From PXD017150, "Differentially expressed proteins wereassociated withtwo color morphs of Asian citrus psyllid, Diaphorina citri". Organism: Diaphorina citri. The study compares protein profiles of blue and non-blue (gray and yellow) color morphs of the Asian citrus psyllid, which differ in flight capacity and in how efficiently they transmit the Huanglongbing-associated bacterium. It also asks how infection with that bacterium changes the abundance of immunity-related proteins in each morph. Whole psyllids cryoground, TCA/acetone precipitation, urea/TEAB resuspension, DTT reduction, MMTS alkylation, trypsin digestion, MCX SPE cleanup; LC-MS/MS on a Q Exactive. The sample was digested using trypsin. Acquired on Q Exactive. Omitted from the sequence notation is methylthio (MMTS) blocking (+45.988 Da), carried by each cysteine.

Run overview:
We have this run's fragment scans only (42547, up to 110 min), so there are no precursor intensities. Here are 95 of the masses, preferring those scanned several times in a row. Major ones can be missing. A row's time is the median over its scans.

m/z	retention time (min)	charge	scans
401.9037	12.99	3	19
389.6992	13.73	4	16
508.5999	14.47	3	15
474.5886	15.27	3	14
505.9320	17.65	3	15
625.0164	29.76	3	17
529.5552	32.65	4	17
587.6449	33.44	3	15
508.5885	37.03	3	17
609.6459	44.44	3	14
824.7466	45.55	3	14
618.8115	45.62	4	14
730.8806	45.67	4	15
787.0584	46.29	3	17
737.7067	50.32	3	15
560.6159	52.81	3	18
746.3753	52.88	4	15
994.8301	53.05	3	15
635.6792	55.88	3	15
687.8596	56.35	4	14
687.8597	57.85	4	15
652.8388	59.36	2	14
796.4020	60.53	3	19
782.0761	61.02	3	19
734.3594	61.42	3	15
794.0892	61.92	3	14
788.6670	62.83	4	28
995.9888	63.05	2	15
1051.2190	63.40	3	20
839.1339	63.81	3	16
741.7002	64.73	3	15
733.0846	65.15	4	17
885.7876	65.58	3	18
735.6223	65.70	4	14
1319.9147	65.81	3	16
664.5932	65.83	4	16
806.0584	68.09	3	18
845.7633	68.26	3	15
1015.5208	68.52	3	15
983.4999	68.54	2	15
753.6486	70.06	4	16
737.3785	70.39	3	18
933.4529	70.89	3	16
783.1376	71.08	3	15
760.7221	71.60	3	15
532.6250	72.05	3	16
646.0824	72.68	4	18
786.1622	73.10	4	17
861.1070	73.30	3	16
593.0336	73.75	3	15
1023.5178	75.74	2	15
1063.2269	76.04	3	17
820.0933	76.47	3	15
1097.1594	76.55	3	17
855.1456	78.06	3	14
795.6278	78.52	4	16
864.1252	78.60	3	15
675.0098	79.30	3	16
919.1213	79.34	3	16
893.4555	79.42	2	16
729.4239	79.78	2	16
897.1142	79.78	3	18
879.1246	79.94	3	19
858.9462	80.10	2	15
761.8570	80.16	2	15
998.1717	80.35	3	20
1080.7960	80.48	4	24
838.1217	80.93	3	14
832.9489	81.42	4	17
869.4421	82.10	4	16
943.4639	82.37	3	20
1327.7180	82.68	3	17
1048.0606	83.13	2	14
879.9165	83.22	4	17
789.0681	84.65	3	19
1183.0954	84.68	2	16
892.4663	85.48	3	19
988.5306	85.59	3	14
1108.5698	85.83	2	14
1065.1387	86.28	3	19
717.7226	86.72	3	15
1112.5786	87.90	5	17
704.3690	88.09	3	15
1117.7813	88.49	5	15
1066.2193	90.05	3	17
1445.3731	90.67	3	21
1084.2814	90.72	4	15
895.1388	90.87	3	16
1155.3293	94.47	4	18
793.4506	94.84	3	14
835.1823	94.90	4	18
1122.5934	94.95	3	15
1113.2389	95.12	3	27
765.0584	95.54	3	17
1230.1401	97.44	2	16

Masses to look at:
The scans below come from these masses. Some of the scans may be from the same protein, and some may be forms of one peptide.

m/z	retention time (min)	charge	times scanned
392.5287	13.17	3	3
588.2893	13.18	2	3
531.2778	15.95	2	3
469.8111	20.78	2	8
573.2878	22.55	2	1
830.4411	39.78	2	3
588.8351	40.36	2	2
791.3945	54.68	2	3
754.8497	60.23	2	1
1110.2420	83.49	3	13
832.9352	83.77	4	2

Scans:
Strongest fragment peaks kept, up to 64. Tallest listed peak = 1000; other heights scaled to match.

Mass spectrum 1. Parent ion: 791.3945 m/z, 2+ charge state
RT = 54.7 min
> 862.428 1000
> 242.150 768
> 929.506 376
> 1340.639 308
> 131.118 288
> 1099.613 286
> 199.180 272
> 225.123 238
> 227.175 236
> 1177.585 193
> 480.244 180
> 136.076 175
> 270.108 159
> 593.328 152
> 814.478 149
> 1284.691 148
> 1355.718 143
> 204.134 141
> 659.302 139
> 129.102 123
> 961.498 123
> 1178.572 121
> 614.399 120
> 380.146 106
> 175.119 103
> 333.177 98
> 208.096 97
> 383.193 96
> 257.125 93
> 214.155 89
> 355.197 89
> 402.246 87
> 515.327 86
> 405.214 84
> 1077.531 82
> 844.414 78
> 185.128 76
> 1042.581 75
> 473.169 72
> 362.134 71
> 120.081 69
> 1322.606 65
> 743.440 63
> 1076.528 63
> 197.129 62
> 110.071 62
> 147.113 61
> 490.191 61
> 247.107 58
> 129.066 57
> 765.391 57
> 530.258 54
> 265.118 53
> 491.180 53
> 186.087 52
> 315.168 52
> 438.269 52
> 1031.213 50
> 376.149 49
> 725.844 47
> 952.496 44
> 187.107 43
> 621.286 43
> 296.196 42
Sequence: IQYTDVPGDIFEGK
Confidence: 0.99
Could also be: none found
Annotated peaks:
862.428: y8
242.150: b2
1340.639: y12
225.123: b2-NH3
1177.585: y11
480.244: y4
136.076: Y immonium
270.108: internal PGD
593.328: y5
204.134: y2
659.302: internal PGDIFE
129.102: y1-H2O
961.498: y9
380.146: internal YTD
333.177: y3
383.193: y7++
214.155: a2
405.214: b3
1077.531: y10 isotope
844.414: y8-H2O
362.134: internal YTD-H2O
120.081: F immonium
1076.528: y10
197.129: internal VP
147.113: y1
247.107: internal YT-H2O
530.258: y10-NH3++
265.118: internal YT
315.168: y3-H2O
725.844: y13-H2O++
187.107: y2-NH3
621.286: b5
Probably mixed in: ILAGQGIDAEVINLR, charge 2, m/z 791.45; its peaks: y1 175.119, b2 227.175, y3 402.246, y4 515.327, y5 614.399, y6 743.440, y7 814.478, y8 929.506, y10 1099.613, y12 1284.691

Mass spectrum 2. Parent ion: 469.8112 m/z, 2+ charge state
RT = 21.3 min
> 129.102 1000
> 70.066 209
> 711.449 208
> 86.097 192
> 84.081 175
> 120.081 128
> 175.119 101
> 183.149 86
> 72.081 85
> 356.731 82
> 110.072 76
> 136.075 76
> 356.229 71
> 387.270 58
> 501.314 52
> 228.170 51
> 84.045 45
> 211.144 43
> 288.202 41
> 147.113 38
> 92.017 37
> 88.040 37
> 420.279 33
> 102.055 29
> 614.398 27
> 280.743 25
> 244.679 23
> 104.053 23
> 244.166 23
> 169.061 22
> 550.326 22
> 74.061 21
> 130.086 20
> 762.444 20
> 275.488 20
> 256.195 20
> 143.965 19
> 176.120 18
Sequence: KVIPNLVR
Confidence: 0.50
Could also be: none found
Annotated peaks:
70.066: P immonium
711.449: y6
86.097: L/I immonium
84.081: K-NH3 immonium
175.119: y1
72.081: V immonium
356.229: y6++
387.270: y3
501.314: y4
228.170: b2
211.144: b2-NH3
176.120: y1 isotope

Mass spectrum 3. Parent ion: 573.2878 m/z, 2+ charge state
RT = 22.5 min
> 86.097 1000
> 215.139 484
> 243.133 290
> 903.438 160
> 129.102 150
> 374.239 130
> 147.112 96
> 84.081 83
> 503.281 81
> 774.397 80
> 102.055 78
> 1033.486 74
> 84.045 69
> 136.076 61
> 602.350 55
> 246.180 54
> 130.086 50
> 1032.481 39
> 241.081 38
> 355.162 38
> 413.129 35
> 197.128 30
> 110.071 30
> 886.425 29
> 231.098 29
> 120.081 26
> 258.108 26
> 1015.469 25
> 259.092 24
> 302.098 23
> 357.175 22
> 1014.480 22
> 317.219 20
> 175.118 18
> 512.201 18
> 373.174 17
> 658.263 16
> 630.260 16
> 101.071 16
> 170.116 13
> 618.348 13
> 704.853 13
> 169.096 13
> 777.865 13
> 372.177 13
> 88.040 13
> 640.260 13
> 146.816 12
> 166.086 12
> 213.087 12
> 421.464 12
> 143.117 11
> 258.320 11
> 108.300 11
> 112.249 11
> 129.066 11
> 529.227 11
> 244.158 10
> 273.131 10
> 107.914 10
Sequence: IEEGDVEGAVK
Confidence: 0.99
Could also be: none found
Annotated peaks:
86.097: L/I immonium
215.139: a2
243.133: b2
903.438: y9
129.102: y1-H2O
374.239: y4
147.112: y1
84.081: K-NH3 immonium
503.281: y5
774.397: y8
102.055: E immonium
84.045: E-H2O immonium
602.350: y6
246.180: y2
130.086: y1-NH3
1032.481: y10
241.081: internal EE-H2O
231.098: internal EE-CO
258.108: internal EGA
259.092: internal EE
302.098: internal EGD
357.175: internal VEGA
1014.480: y10-H2O
317.219: y3
101.071: internal GA-CO
372.177: b3
88.040: D immonium
129.066: internal GA

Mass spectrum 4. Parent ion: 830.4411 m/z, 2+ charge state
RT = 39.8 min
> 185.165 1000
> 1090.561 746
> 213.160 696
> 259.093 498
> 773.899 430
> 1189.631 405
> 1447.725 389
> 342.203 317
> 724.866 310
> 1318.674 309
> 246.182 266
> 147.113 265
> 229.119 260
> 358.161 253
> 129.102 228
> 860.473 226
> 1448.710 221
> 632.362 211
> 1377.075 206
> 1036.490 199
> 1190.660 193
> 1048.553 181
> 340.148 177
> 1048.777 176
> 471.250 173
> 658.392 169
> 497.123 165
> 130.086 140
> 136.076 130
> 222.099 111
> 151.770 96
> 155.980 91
Sequence: IVEEVTEEVKEEVK
Confidence: 0.99
Could also be: none found
Annotated peaks:
185.165: a2
1090.561: y9
213.160: b2
259.093: internal EE
773.899: y13++
1189.631: y10
1447.725: y12
342.203: b3
1318.674: y11
246.182: y2
147.113: y1
229.119: internal VE
358.161: internal VEE
129.102: y1-H2O
860.473: y7
632.362: y5
340.148: internal VEE-H2O
471.250: b4
130.086: y1-NH3

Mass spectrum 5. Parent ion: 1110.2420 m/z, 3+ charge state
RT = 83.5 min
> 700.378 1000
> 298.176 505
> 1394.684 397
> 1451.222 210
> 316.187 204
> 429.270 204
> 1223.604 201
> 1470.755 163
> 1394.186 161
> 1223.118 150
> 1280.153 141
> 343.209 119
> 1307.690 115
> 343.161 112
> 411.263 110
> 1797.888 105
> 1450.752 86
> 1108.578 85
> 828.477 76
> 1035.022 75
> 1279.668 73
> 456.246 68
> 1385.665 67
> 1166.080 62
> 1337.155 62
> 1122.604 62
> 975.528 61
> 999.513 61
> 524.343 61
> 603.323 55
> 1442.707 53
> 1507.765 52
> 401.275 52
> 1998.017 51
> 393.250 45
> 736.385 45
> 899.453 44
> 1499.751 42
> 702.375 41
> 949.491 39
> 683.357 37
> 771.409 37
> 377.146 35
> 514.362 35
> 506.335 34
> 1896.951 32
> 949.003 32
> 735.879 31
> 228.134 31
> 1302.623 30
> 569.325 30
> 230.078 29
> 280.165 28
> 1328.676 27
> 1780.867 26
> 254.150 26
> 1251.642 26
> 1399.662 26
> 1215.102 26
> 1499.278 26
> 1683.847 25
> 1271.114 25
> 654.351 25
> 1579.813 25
Sequence: TTILLNDINDFATVNNVYGQFFKPPYPAR
Confidence: 0.99
Could also be: none found
Annotated peaks:
700.378: y6
298.176: b3-H2O
1394.684: y24++ isotope
316.187: b3
429.270: b4
1470.755: y12
1394.186: y24++
1223.118: y21++
343.209: y3
1307.690: y11
343.161: internal LND
411.263: b4-H2O
1797.888: y15
1108.578: y19++
828.477: y7
1035.022: y18++
1279.668: y22++
456.246: internal LLND
1385.665: y24-NH3++
1166.080: y20++
1337.155: y23++
1122.604: y9
975.528: y8
999.513: y17++
524.343: b5-H2O
603.323: y5
401.275: a4
1998.017: y17
736.385: y12++ isotope
899.453: y15++
683.357: y6-NH3
377.146: internal NDF
1896.951: y16
949.003: y16++
735.879: y12++
228.134: internal LN
230.078: internal ND
1780.867: y15-NH3
1683.847: y14
1271.114: y22-NH3++
654.351: y11++

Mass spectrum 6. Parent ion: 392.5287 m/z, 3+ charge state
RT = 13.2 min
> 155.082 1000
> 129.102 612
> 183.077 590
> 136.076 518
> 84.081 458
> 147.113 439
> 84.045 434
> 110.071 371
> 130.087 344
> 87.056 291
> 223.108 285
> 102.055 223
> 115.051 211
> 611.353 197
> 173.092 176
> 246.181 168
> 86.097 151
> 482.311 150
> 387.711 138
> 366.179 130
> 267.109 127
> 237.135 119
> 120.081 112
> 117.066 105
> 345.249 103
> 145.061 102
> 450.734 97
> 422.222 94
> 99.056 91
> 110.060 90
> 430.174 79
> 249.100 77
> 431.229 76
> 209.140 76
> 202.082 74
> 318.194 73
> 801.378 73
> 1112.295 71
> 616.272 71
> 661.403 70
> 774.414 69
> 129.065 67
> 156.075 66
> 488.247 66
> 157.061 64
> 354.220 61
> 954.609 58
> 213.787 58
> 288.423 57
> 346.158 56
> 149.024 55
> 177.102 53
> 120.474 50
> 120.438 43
Sequence: EAGGSYEHVVK
Confidence: 0.99
Could also be: none found
Annotated peaks:
129.102: y1-H2O
183.077: b2-H2O
136.076: Y immonium
84.081: K-NH3 immonium
147.113: y1
84.045: E-H2O immonium
110.071: H immonium
130.087: y1-NH3
87.056: internal GG-CO
102.055: a1
115.051: internal GG
611.353: y5
173.092: a2
246.181: y2
482.311: y4
387.711: y6++
366.179: internal EHV
267.109: internal EH
237.135: internal HV
117.066: internal GS-CO
345.249: y3
145.061: internal GS
450.734: y8-H2O++
422.222: y7-H2O++
430.174: internal YEH
249.100: internal EH-H2O
431.229: y7++
209.140: internal HV-CO
202.082: internal GGS
774.414: y6
129.065: internal AG
488.247: y9++

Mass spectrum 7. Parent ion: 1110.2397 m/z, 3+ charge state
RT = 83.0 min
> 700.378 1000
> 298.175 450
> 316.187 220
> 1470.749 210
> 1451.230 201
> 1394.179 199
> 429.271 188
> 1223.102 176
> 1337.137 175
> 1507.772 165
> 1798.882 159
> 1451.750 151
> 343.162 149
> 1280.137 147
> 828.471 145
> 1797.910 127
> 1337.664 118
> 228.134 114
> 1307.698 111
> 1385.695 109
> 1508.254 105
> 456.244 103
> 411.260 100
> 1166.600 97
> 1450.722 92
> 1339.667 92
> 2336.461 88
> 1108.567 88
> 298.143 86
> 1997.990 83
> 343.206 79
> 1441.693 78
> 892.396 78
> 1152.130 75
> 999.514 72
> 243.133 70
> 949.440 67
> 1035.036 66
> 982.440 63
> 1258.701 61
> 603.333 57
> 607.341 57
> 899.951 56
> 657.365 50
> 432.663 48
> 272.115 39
Same precursor as scan 5. Recurring here: scan 5's y11, y12, y15, y17++, y18++, y19++, y21++ and y24++.
Sequence: TTILLNDINDFATVNNVYGQFFKPPYPAR
Confidence: 0.99
Could also be: none found
Annotated peaks:
700.378: y6
298.175: b3-H2O
316.187: b3
1470.749: y12
1451.230: y25++ isotope
1394.179: y24++
429.271: b4
1223.102: y21++
343.162: internal LND
828.471: y7
1797.910: y15
228.134: internal LN
1307.698: y11
456.244: internal LLND
411.260: b4-H2O
1450.722: y25++
1108.567: y19++
343.206: y3
999.514: y17++
1035.036: y18++
603.333: y5

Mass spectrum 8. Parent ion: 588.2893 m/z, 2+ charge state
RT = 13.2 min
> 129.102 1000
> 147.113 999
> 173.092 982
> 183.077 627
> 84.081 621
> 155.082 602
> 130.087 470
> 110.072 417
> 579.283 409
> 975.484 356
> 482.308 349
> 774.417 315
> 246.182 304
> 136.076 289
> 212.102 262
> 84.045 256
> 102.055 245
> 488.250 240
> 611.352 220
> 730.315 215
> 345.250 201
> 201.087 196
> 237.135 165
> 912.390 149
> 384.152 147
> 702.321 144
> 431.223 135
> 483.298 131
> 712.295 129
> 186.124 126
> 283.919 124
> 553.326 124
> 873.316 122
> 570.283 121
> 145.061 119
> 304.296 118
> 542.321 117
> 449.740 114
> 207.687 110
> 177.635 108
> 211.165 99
Same neutral mass as scan 6, at another charge and at about the same time. Recurring here: that scan's y1, y2, y3, y4, y5, y6, y7++ and y9++.
Sequence: EAGGSYEHVVK
Confidence: 0.99
Could also be: none found
Annotated peaks:
129.102: y1-H2O
147.113: y1
173.092: a2
183.077: b2-H2O
84.081: K-NH3 immonium
130.087: y1-NH3
110.072: H immonium
579.283: p-H2O++
975.484: y9
482.308: y4
774.417: y6
246.182: y2
136.076: Y immonium
84.045: E-H2O immonium
102.055: a1
488.250: y9++
611.352: y5
345.250: y3
201.087: b2
237.135: internal HV
912.390: b9-H2O
384.152: b5-H2O
431.223: y7++
145.061: internal GS

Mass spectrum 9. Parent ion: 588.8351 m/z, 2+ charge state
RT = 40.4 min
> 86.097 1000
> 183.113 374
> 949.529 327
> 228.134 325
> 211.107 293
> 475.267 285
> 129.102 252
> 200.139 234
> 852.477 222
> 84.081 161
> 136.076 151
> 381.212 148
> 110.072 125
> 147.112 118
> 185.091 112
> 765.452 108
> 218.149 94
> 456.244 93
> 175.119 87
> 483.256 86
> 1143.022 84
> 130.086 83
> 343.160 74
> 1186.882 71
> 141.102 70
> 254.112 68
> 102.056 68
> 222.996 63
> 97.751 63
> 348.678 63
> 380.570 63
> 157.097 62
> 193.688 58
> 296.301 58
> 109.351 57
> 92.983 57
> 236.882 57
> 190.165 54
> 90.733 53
Sequence: LNPSSALLYAK
Confidence: 0.99
Could also be: none found
Annotated peaks:
86.097: L/I immonium
949.529: y9
228.134: b2
211.107: b2-NH3
475.267: y9++
129.102: y1-H2O
200.139: a2
852.477: y8
84.081: K-NH3 immonium
136.076: Y immonium
381.212: y3
147.112: y1
185.091: internal PS
765.452: y7
218.149: y2
456.244: internal PSSAL
130.086: y1-NH3
343.160: internal PSSA
157.097: internal PS-CO

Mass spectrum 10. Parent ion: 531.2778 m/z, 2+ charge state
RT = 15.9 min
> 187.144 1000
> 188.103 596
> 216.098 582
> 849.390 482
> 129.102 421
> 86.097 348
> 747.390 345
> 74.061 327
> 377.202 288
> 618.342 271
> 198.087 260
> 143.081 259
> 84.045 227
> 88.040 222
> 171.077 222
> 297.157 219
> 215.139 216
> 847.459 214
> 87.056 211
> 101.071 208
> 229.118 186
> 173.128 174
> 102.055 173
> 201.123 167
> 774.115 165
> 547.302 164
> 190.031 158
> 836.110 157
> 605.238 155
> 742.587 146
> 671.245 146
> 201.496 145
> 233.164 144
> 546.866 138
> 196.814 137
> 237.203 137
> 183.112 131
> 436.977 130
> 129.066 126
Sequence: NTVEAAVTEK
Confidence: 0.99
Could also be: none found
Annotated peaks:
188.103: a2
216.098: b2
129.102: y1-H2O
747.390: y7
74.061: T immonium
377.202: y3
618.342: y6
198.087: b2-H2O
84.045: E-H2O immonium
297.157: b3-H2O
87.056: a1
102.055: E immonium
547.302: y5

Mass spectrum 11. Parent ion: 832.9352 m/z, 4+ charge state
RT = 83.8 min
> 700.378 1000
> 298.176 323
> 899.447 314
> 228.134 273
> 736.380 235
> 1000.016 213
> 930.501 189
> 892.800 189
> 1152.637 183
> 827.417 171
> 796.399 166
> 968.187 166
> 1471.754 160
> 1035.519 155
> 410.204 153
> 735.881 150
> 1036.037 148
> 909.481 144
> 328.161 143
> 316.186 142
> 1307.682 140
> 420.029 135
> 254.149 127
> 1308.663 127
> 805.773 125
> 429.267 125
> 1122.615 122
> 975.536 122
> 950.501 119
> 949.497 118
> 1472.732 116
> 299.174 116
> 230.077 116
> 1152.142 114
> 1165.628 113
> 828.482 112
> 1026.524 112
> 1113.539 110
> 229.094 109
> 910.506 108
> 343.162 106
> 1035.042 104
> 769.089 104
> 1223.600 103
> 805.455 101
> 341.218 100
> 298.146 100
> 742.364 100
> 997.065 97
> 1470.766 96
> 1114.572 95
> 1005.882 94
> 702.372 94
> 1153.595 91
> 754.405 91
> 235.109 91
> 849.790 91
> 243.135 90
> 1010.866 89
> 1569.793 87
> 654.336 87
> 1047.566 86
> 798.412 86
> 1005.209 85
The same neutral mass as scan 5, at another charge and at about the same time. The peaks in common include that scan's y8, y9, y11, y11++, y12, y12++, y15++ and y18++.
Sequence: TTILLNDINDFATVNNVYGQFFKPPYPAR
Confidence: 0.90
Could also be: none found
Annotated peaks:
700.378: y6
298.176: b3-H2O
899.447: y15++
736.380: y12++ isotope
735.881: y12++
328.161: internal VNN
316.186: b3
1307.682: y11
429.267: b4
1122.615: y9
975.536: y8
828.482: y7
1026.524: y18-NH3++
343.162: internal LND
1035.042: y18++
341.218: internal LLN
1470.766: y12
754.405: b7-NH3
1569.793: y13
654.336: y11++

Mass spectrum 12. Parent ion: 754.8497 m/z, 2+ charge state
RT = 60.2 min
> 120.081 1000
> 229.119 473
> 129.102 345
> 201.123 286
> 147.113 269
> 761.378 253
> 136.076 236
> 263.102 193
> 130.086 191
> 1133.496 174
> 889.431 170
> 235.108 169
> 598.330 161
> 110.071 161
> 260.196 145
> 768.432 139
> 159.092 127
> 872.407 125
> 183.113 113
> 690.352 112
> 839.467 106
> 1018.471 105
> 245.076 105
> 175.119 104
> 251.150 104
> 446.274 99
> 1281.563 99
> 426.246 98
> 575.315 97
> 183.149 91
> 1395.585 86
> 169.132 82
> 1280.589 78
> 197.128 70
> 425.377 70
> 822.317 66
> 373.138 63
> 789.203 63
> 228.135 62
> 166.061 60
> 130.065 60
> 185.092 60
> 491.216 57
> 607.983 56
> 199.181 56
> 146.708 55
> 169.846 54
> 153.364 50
Sequence: IDFDEQADEWLK
Confidence: 0.99
Could also be: none found
Annotated peaks:
120.081: F immonium
229.119: b2
129.102: y1-H2O
201.123: a2
147.113: y1
761.378: y6
263.102: internal DF
130.086: y1-NH3
1133.496: y9
889.431: y7
235.108: internal DF-CO
260.196: y2
159.092: W immonium
872.407: y7-NH3
690.352: y5
1018.471: y8
245.076: internal DE
446.274: y3
575.315: y4
1395.585: y11
1280.589: y10
491.216: b4

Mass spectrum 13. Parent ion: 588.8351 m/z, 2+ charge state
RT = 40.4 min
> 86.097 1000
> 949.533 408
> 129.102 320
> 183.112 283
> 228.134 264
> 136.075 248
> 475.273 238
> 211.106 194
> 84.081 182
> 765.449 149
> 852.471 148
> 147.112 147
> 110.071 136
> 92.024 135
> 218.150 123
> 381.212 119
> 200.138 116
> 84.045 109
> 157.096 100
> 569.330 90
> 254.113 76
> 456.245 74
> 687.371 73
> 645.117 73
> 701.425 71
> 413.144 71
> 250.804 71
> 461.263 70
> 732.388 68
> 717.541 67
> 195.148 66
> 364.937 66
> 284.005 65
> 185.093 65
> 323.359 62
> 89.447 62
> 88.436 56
The same precursor as scan 9 and at about the same time. Recurring here: scan 9's b2, y1, y2, y3, y7, y9 and y9++.
Sequence: LNPSSALLYAK
Confidence: 0.99
Could also be: none found
Annotated peaks:
86.097: L/I immonium
949.533: y9
129.102: y1-H2O
228.134: b2
136.075: Y immonium
475.273: y9++
211.106: b2-NH3
84.081: K-NH3 immonium
765.449: y7
147.112: y1
218.150: y2
381.212: y3
200.138: a2
157.096: internal PS-CO
569.330: internal PSSALL
456.245: internal PSSAL
185.093: internal PS

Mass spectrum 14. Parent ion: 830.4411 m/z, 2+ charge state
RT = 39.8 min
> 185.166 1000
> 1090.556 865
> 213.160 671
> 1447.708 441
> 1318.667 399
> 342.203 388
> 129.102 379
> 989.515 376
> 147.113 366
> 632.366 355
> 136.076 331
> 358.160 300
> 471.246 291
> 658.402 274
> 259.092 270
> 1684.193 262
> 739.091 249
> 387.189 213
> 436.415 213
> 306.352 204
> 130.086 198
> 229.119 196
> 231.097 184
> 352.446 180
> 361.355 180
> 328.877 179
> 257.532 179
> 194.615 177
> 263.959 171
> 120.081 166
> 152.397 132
The same precursor as scan 4 and at about the same time. Shared peaks include that scan's b2, b3, b4, y1, y5, y9, y11 and y12.
Sequence: IVEEVTEEVKEEVK
Confidence: 0.99
Could also be: none found
Annotated peaks:
185.166: a2
1090.556: y9
213.160: b2
1447.708: y12
1318.667: y11
342.203: b3
129.102: y1-H2O
989.515: y8
147.113: y1
632.366: y5
358.160: internal VEE
471.246: b4
259.092: internal EE
387.189: internal KEE
130.086: y1-NH3
229.119: internal VE
231.097: internal TE

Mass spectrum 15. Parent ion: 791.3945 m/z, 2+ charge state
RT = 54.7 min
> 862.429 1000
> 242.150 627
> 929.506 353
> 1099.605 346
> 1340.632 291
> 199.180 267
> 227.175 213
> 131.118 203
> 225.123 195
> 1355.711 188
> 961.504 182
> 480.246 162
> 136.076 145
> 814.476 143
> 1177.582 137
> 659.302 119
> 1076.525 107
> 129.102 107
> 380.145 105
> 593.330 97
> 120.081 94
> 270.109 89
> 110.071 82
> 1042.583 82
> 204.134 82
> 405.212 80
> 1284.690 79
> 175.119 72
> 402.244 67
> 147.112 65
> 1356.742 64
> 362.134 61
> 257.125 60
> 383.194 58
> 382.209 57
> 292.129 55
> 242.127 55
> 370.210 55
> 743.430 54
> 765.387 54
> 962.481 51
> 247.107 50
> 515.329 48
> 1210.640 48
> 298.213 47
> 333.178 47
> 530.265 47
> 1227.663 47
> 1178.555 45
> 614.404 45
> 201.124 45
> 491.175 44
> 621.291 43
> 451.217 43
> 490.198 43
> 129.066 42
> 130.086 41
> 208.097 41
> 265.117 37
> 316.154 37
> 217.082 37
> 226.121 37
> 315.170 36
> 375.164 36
The same precursor as scan 1 and at about the same time. Shared peaks include that scan's y4, y5, y7++, y8, y9, y10, y11 and y12.
Sequence: IQYTDVPGDIFEGK
Confidence: 0.99
Could also be: none found
Annotated peaks:
862.429: y8
242.150: b2
1340.632: y12
225.123: b2-NH3
961.504: y9
480.246: y4
136.076: Y immonium
1177.582: y11
659.302: internal PGDIFE
1076.525: y10
129.102: y1-H2O
380.145: internal YTD
593.330: y5
120.081: F immonium
270.109: internal PGD
204.134: y2
405.212: b3
147.112: y1
362.134: internal YTD-H2O
383.194: y7++
292.129: internal QY
765.387: y7
247.107: internal YT-H2O
333.178: y3
530.265: internal PGDIF
621.291: b5
130.086: y1-NH3
265.117: internal YT
316.154: y3-NH3
217.082: internal TD
315.170: y3-H2O
Probably mixed in: ILAGQGIDAEVINLR, charge 2, m/z 791.45; its peaks: y1 175.119, b2 227.175, b3 298.213, y3 402.244, y4 515.329, y7 814.476, y8 929.506, y9 1042.583, y10 1099.605, y11 1227.663, y12 1284.690

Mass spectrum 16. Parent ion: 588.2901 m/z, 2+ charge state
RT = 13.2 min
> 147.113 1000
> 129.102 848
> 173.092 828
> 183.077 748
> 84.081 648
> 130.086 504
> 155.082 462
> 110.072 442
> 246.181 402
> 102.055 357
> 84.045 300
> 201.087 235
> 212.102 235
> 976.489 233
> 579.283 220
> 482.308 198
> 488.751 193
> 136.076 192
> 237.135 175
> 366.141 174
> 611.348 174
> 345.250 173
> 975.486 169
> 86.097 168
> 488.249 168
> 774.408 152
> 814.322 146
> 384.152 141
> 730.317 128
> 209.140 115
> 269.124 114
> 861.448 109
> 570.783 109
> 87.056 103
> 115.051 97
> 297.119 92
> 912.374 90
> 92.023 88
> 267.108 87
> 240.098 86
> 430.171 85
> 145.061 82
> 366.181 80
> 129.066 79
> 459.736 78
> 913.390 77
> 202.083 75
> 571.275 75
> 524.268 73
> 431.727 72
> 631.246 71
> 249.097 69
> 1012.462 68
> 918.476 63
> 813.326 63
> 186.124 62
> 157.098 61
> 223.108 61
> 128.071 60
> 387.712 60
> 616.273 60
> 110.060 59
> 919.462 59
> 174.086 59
Same neutral mass as scan 6, at another charge and at about the same time. Shared peaks include that scan's y1, y2, y3, y4, y5, y6, y6++ and y9++.
Sequence: EAGGSYEHVVK
Confidence: 0.99
Could also be: none found
Annotated peaks:
147.113: y1
129.102: y1-H2O
173.092: a2
183.077: b2-H2O
84.081: K-NH3 immonium
130.086: y1-NH3
110.072: H immonium
246.181: y2
102.055: a1
84.045: E-H2O immonium
201.087: b2
579.283: p-H2O++
482.308: y4
488.751: y9++ isotope
136.076: Y immonium
237.135: internal HV
611.348: y5
345.250: y3
975.486: y9
488.249: y9++
774.408: y6
384.152: b5-H2O
209.140: internal HV-CO
861.448: y7
87.056: internal GG-CO
115.051: internal GG
297.119: b4-H2O
267.108: internal EH
240.098: b3-H2O
430.171: internal YEH
145.061: internal GS
129.066: internal AG
459.736: y8++
202.083: internal GGS
249.097: internal EH-H2O
918.476: y8
387.712: y6++

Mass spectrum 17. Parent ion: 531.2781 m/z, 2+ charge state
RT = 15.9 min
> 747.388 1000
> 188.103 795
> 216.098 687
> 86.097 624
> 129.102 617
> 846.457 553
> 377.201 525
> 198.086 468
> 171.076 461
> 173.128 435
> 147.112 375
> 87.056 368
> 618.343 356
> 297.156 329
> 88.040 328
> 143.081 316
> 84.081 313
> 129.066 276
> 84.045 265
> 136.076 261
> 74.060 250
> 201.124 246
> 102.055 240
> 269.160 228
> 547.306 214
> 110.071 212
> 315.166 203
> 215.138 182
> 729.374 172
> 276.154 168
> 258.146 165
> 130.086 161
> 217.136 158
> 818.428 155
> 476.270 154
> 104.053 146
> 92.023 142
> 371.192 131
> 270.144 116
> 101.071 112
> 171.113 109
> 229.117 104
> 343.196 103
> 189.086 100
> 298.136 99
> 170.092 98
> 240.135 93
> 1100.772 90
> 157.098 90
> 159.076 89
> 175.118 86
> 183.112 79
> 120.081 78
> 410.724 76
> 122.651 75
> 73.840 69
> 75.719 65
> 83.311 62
Same precursor as scan 10 and at about the same time. Shared peaks include scan 10's b2, y3, y5, y6 and y7.
Sequence: NTVEAAVTEK
Confidence: 0.99
Could also be: none found
Annotated peaks:
747.388: y7
188.103: a2
216.098: b2
129.102: y1-H2O
846.457: y8
377.201: y3
198.086: b2-H2O
173.128: internal TV-CO
147.112: y1
87.056: a1
618.343: y6
297.156: b3-H2O
143.081: internal AA
84.081: K-NH3 immonium
84.045: E-H2O immonium
74.060: T immonium
201.124: internal TV
102.055: E immonium
547.306: y5
315.166: b3
729.374: y7-H2O
276.154: y2
258.146: y2-H2O
130.086: y1-NH3
476.270: y4
371.192: internal VEAA
171.113: internal AV
229.117: internal VE
343.196: internal AAVT
298.136: b3-NH3
183.112: internal TV-H2O

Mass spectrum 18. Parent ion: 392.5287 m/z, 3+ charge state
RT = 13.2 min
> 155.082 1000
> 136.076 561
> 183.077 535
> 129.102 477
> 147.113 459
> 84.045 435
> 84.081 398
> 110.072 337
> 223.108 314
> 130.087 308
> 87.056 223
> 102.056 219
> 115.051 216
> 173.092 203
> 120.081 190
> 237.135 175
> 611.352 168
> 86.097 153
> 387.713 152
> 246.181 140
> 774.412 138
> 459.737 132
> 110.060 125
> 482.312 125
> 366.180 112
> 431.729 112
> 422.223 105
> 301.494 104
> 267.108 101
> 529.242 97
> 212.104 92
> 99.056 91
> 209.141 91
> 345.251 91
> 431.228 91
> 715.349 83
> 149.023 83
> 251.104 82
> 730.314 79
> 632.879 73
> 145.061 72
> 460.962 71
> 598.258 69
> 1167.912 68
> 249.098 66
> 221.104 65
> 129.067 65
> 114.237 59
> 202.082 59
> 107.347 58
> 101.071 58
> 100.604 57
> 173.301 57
Same precursor as scan 6 and at about the same time. Shared peaks include that scan's y1, y2, y3, y4, y5, y6, y6++ and y7++.
Sequence: EAGGSYEHVVK
Confidence: 0.99
Could also be: none found
Annotated peaks:
136.076: Y immonium
183.077: b2-H2O
129.102: y1-H2O
147.113: y1
84.045: E-H2O immonium
84.081: K-NH3 immonium
110.072: H immonium
130.087: y1-NH3
102.056: a1
173.092: a2
611.352: y5
387.713: y6++
246.181: y2
774.412: y6
459.737: y8++
482.312: y4
366.180: internal EHV
422.223: y7-H2O++
529.242: internal YEHV
345.251: y3
431.228: y7++
202.082: internal GGS

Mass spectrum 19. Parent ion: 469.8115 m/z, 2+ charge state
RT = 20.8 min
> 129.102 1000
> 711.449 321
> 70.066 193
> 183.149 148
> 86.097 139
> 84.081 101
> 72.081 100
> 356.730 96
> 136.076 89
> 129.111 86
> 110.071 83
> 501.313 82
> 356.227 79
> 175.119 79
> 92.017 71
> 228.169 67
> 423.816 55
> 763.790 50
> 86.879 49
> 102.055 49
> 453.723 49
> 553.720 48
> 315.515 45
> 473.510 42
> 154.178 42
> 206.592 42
Sequence: KIVPNLVR
Confidence: 0.40
Could also be: KVIPNLVR (0.15)
Annotated peaks (top candidate):
70.066: P immonium
86.097: L/I immonium
84.081: K-NH3 immonium
72.081: V immonium
501.313: y4
175.119: y1

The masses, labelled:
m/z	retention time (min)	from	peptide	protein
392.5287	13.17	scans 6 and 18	EAGGSYEHVVK	RutC family protein C23G10.2 (A0A1S4EM73)
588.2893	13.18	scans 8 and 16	EAGGSYEHVVK	RutC family protein C23G10.2 (A0A1S4EM73)
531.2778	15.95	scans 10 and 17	NTVEAAVTEK	Neurofilament heavy polypeptide (A0A3Q0J881)
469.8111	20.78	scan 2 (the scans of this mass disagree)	KVIPNLVR (only a guess)	-
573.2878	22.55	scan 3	IEEGDVEGAVK	Neurofilament heavy polypeptide (A0A3Q0J881)
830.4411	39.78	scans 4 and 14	IVEEVTEEVKEEVK	Neurofilament heavy polypeptide (A0A3Q0J881)
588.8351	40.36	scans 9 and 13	LNPSSALLYAK	STI1 domain-containing protein (A0A1S3CZD9)
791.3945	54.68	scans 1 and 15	IQYTDVPGDIFEGK	Glucose-6-phosphate 1-dehydrogenase (A0A3Q0JAE7)
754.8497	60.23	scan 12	IDFDEQADEWLK	STI1 domain-containing protein (A0A1S3CZD9)
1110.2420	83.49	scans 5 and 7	TTILLNDINDFATVNNVYGQFFKPPYPAR	RutC family protein C23G10.2 (A0A1S4EM73)
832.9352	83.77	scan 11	TTILLNDINDFATVNNVYGQFFKPPYPAR	RutC family protein C23G10.2 (A0A1S4EM73)

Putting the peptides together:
- Scans 3, 4, 10, 14 and 17: 3 peptides of Neurofilament heavy polypeptide (LOC103516499, A0A3Q0J881). These scans cover residues 32-42, 55-68 and 358-367 of its 441 residues.
- Scans 5, 6, 7, 8, 11, 16 and 18: 2 peptides of RutC family protein C23G10.2 (LOC103518331, A0A1S4EM73). These scans cover residues 51-90 of its 103 residues.
- Scans 9, 12 and 13: 2 peptides of STI1 domain-containing protein (LOC103507510, A0A1S3CZD9). These scans cover residues 142-152 and 210-221 of its 383 residues.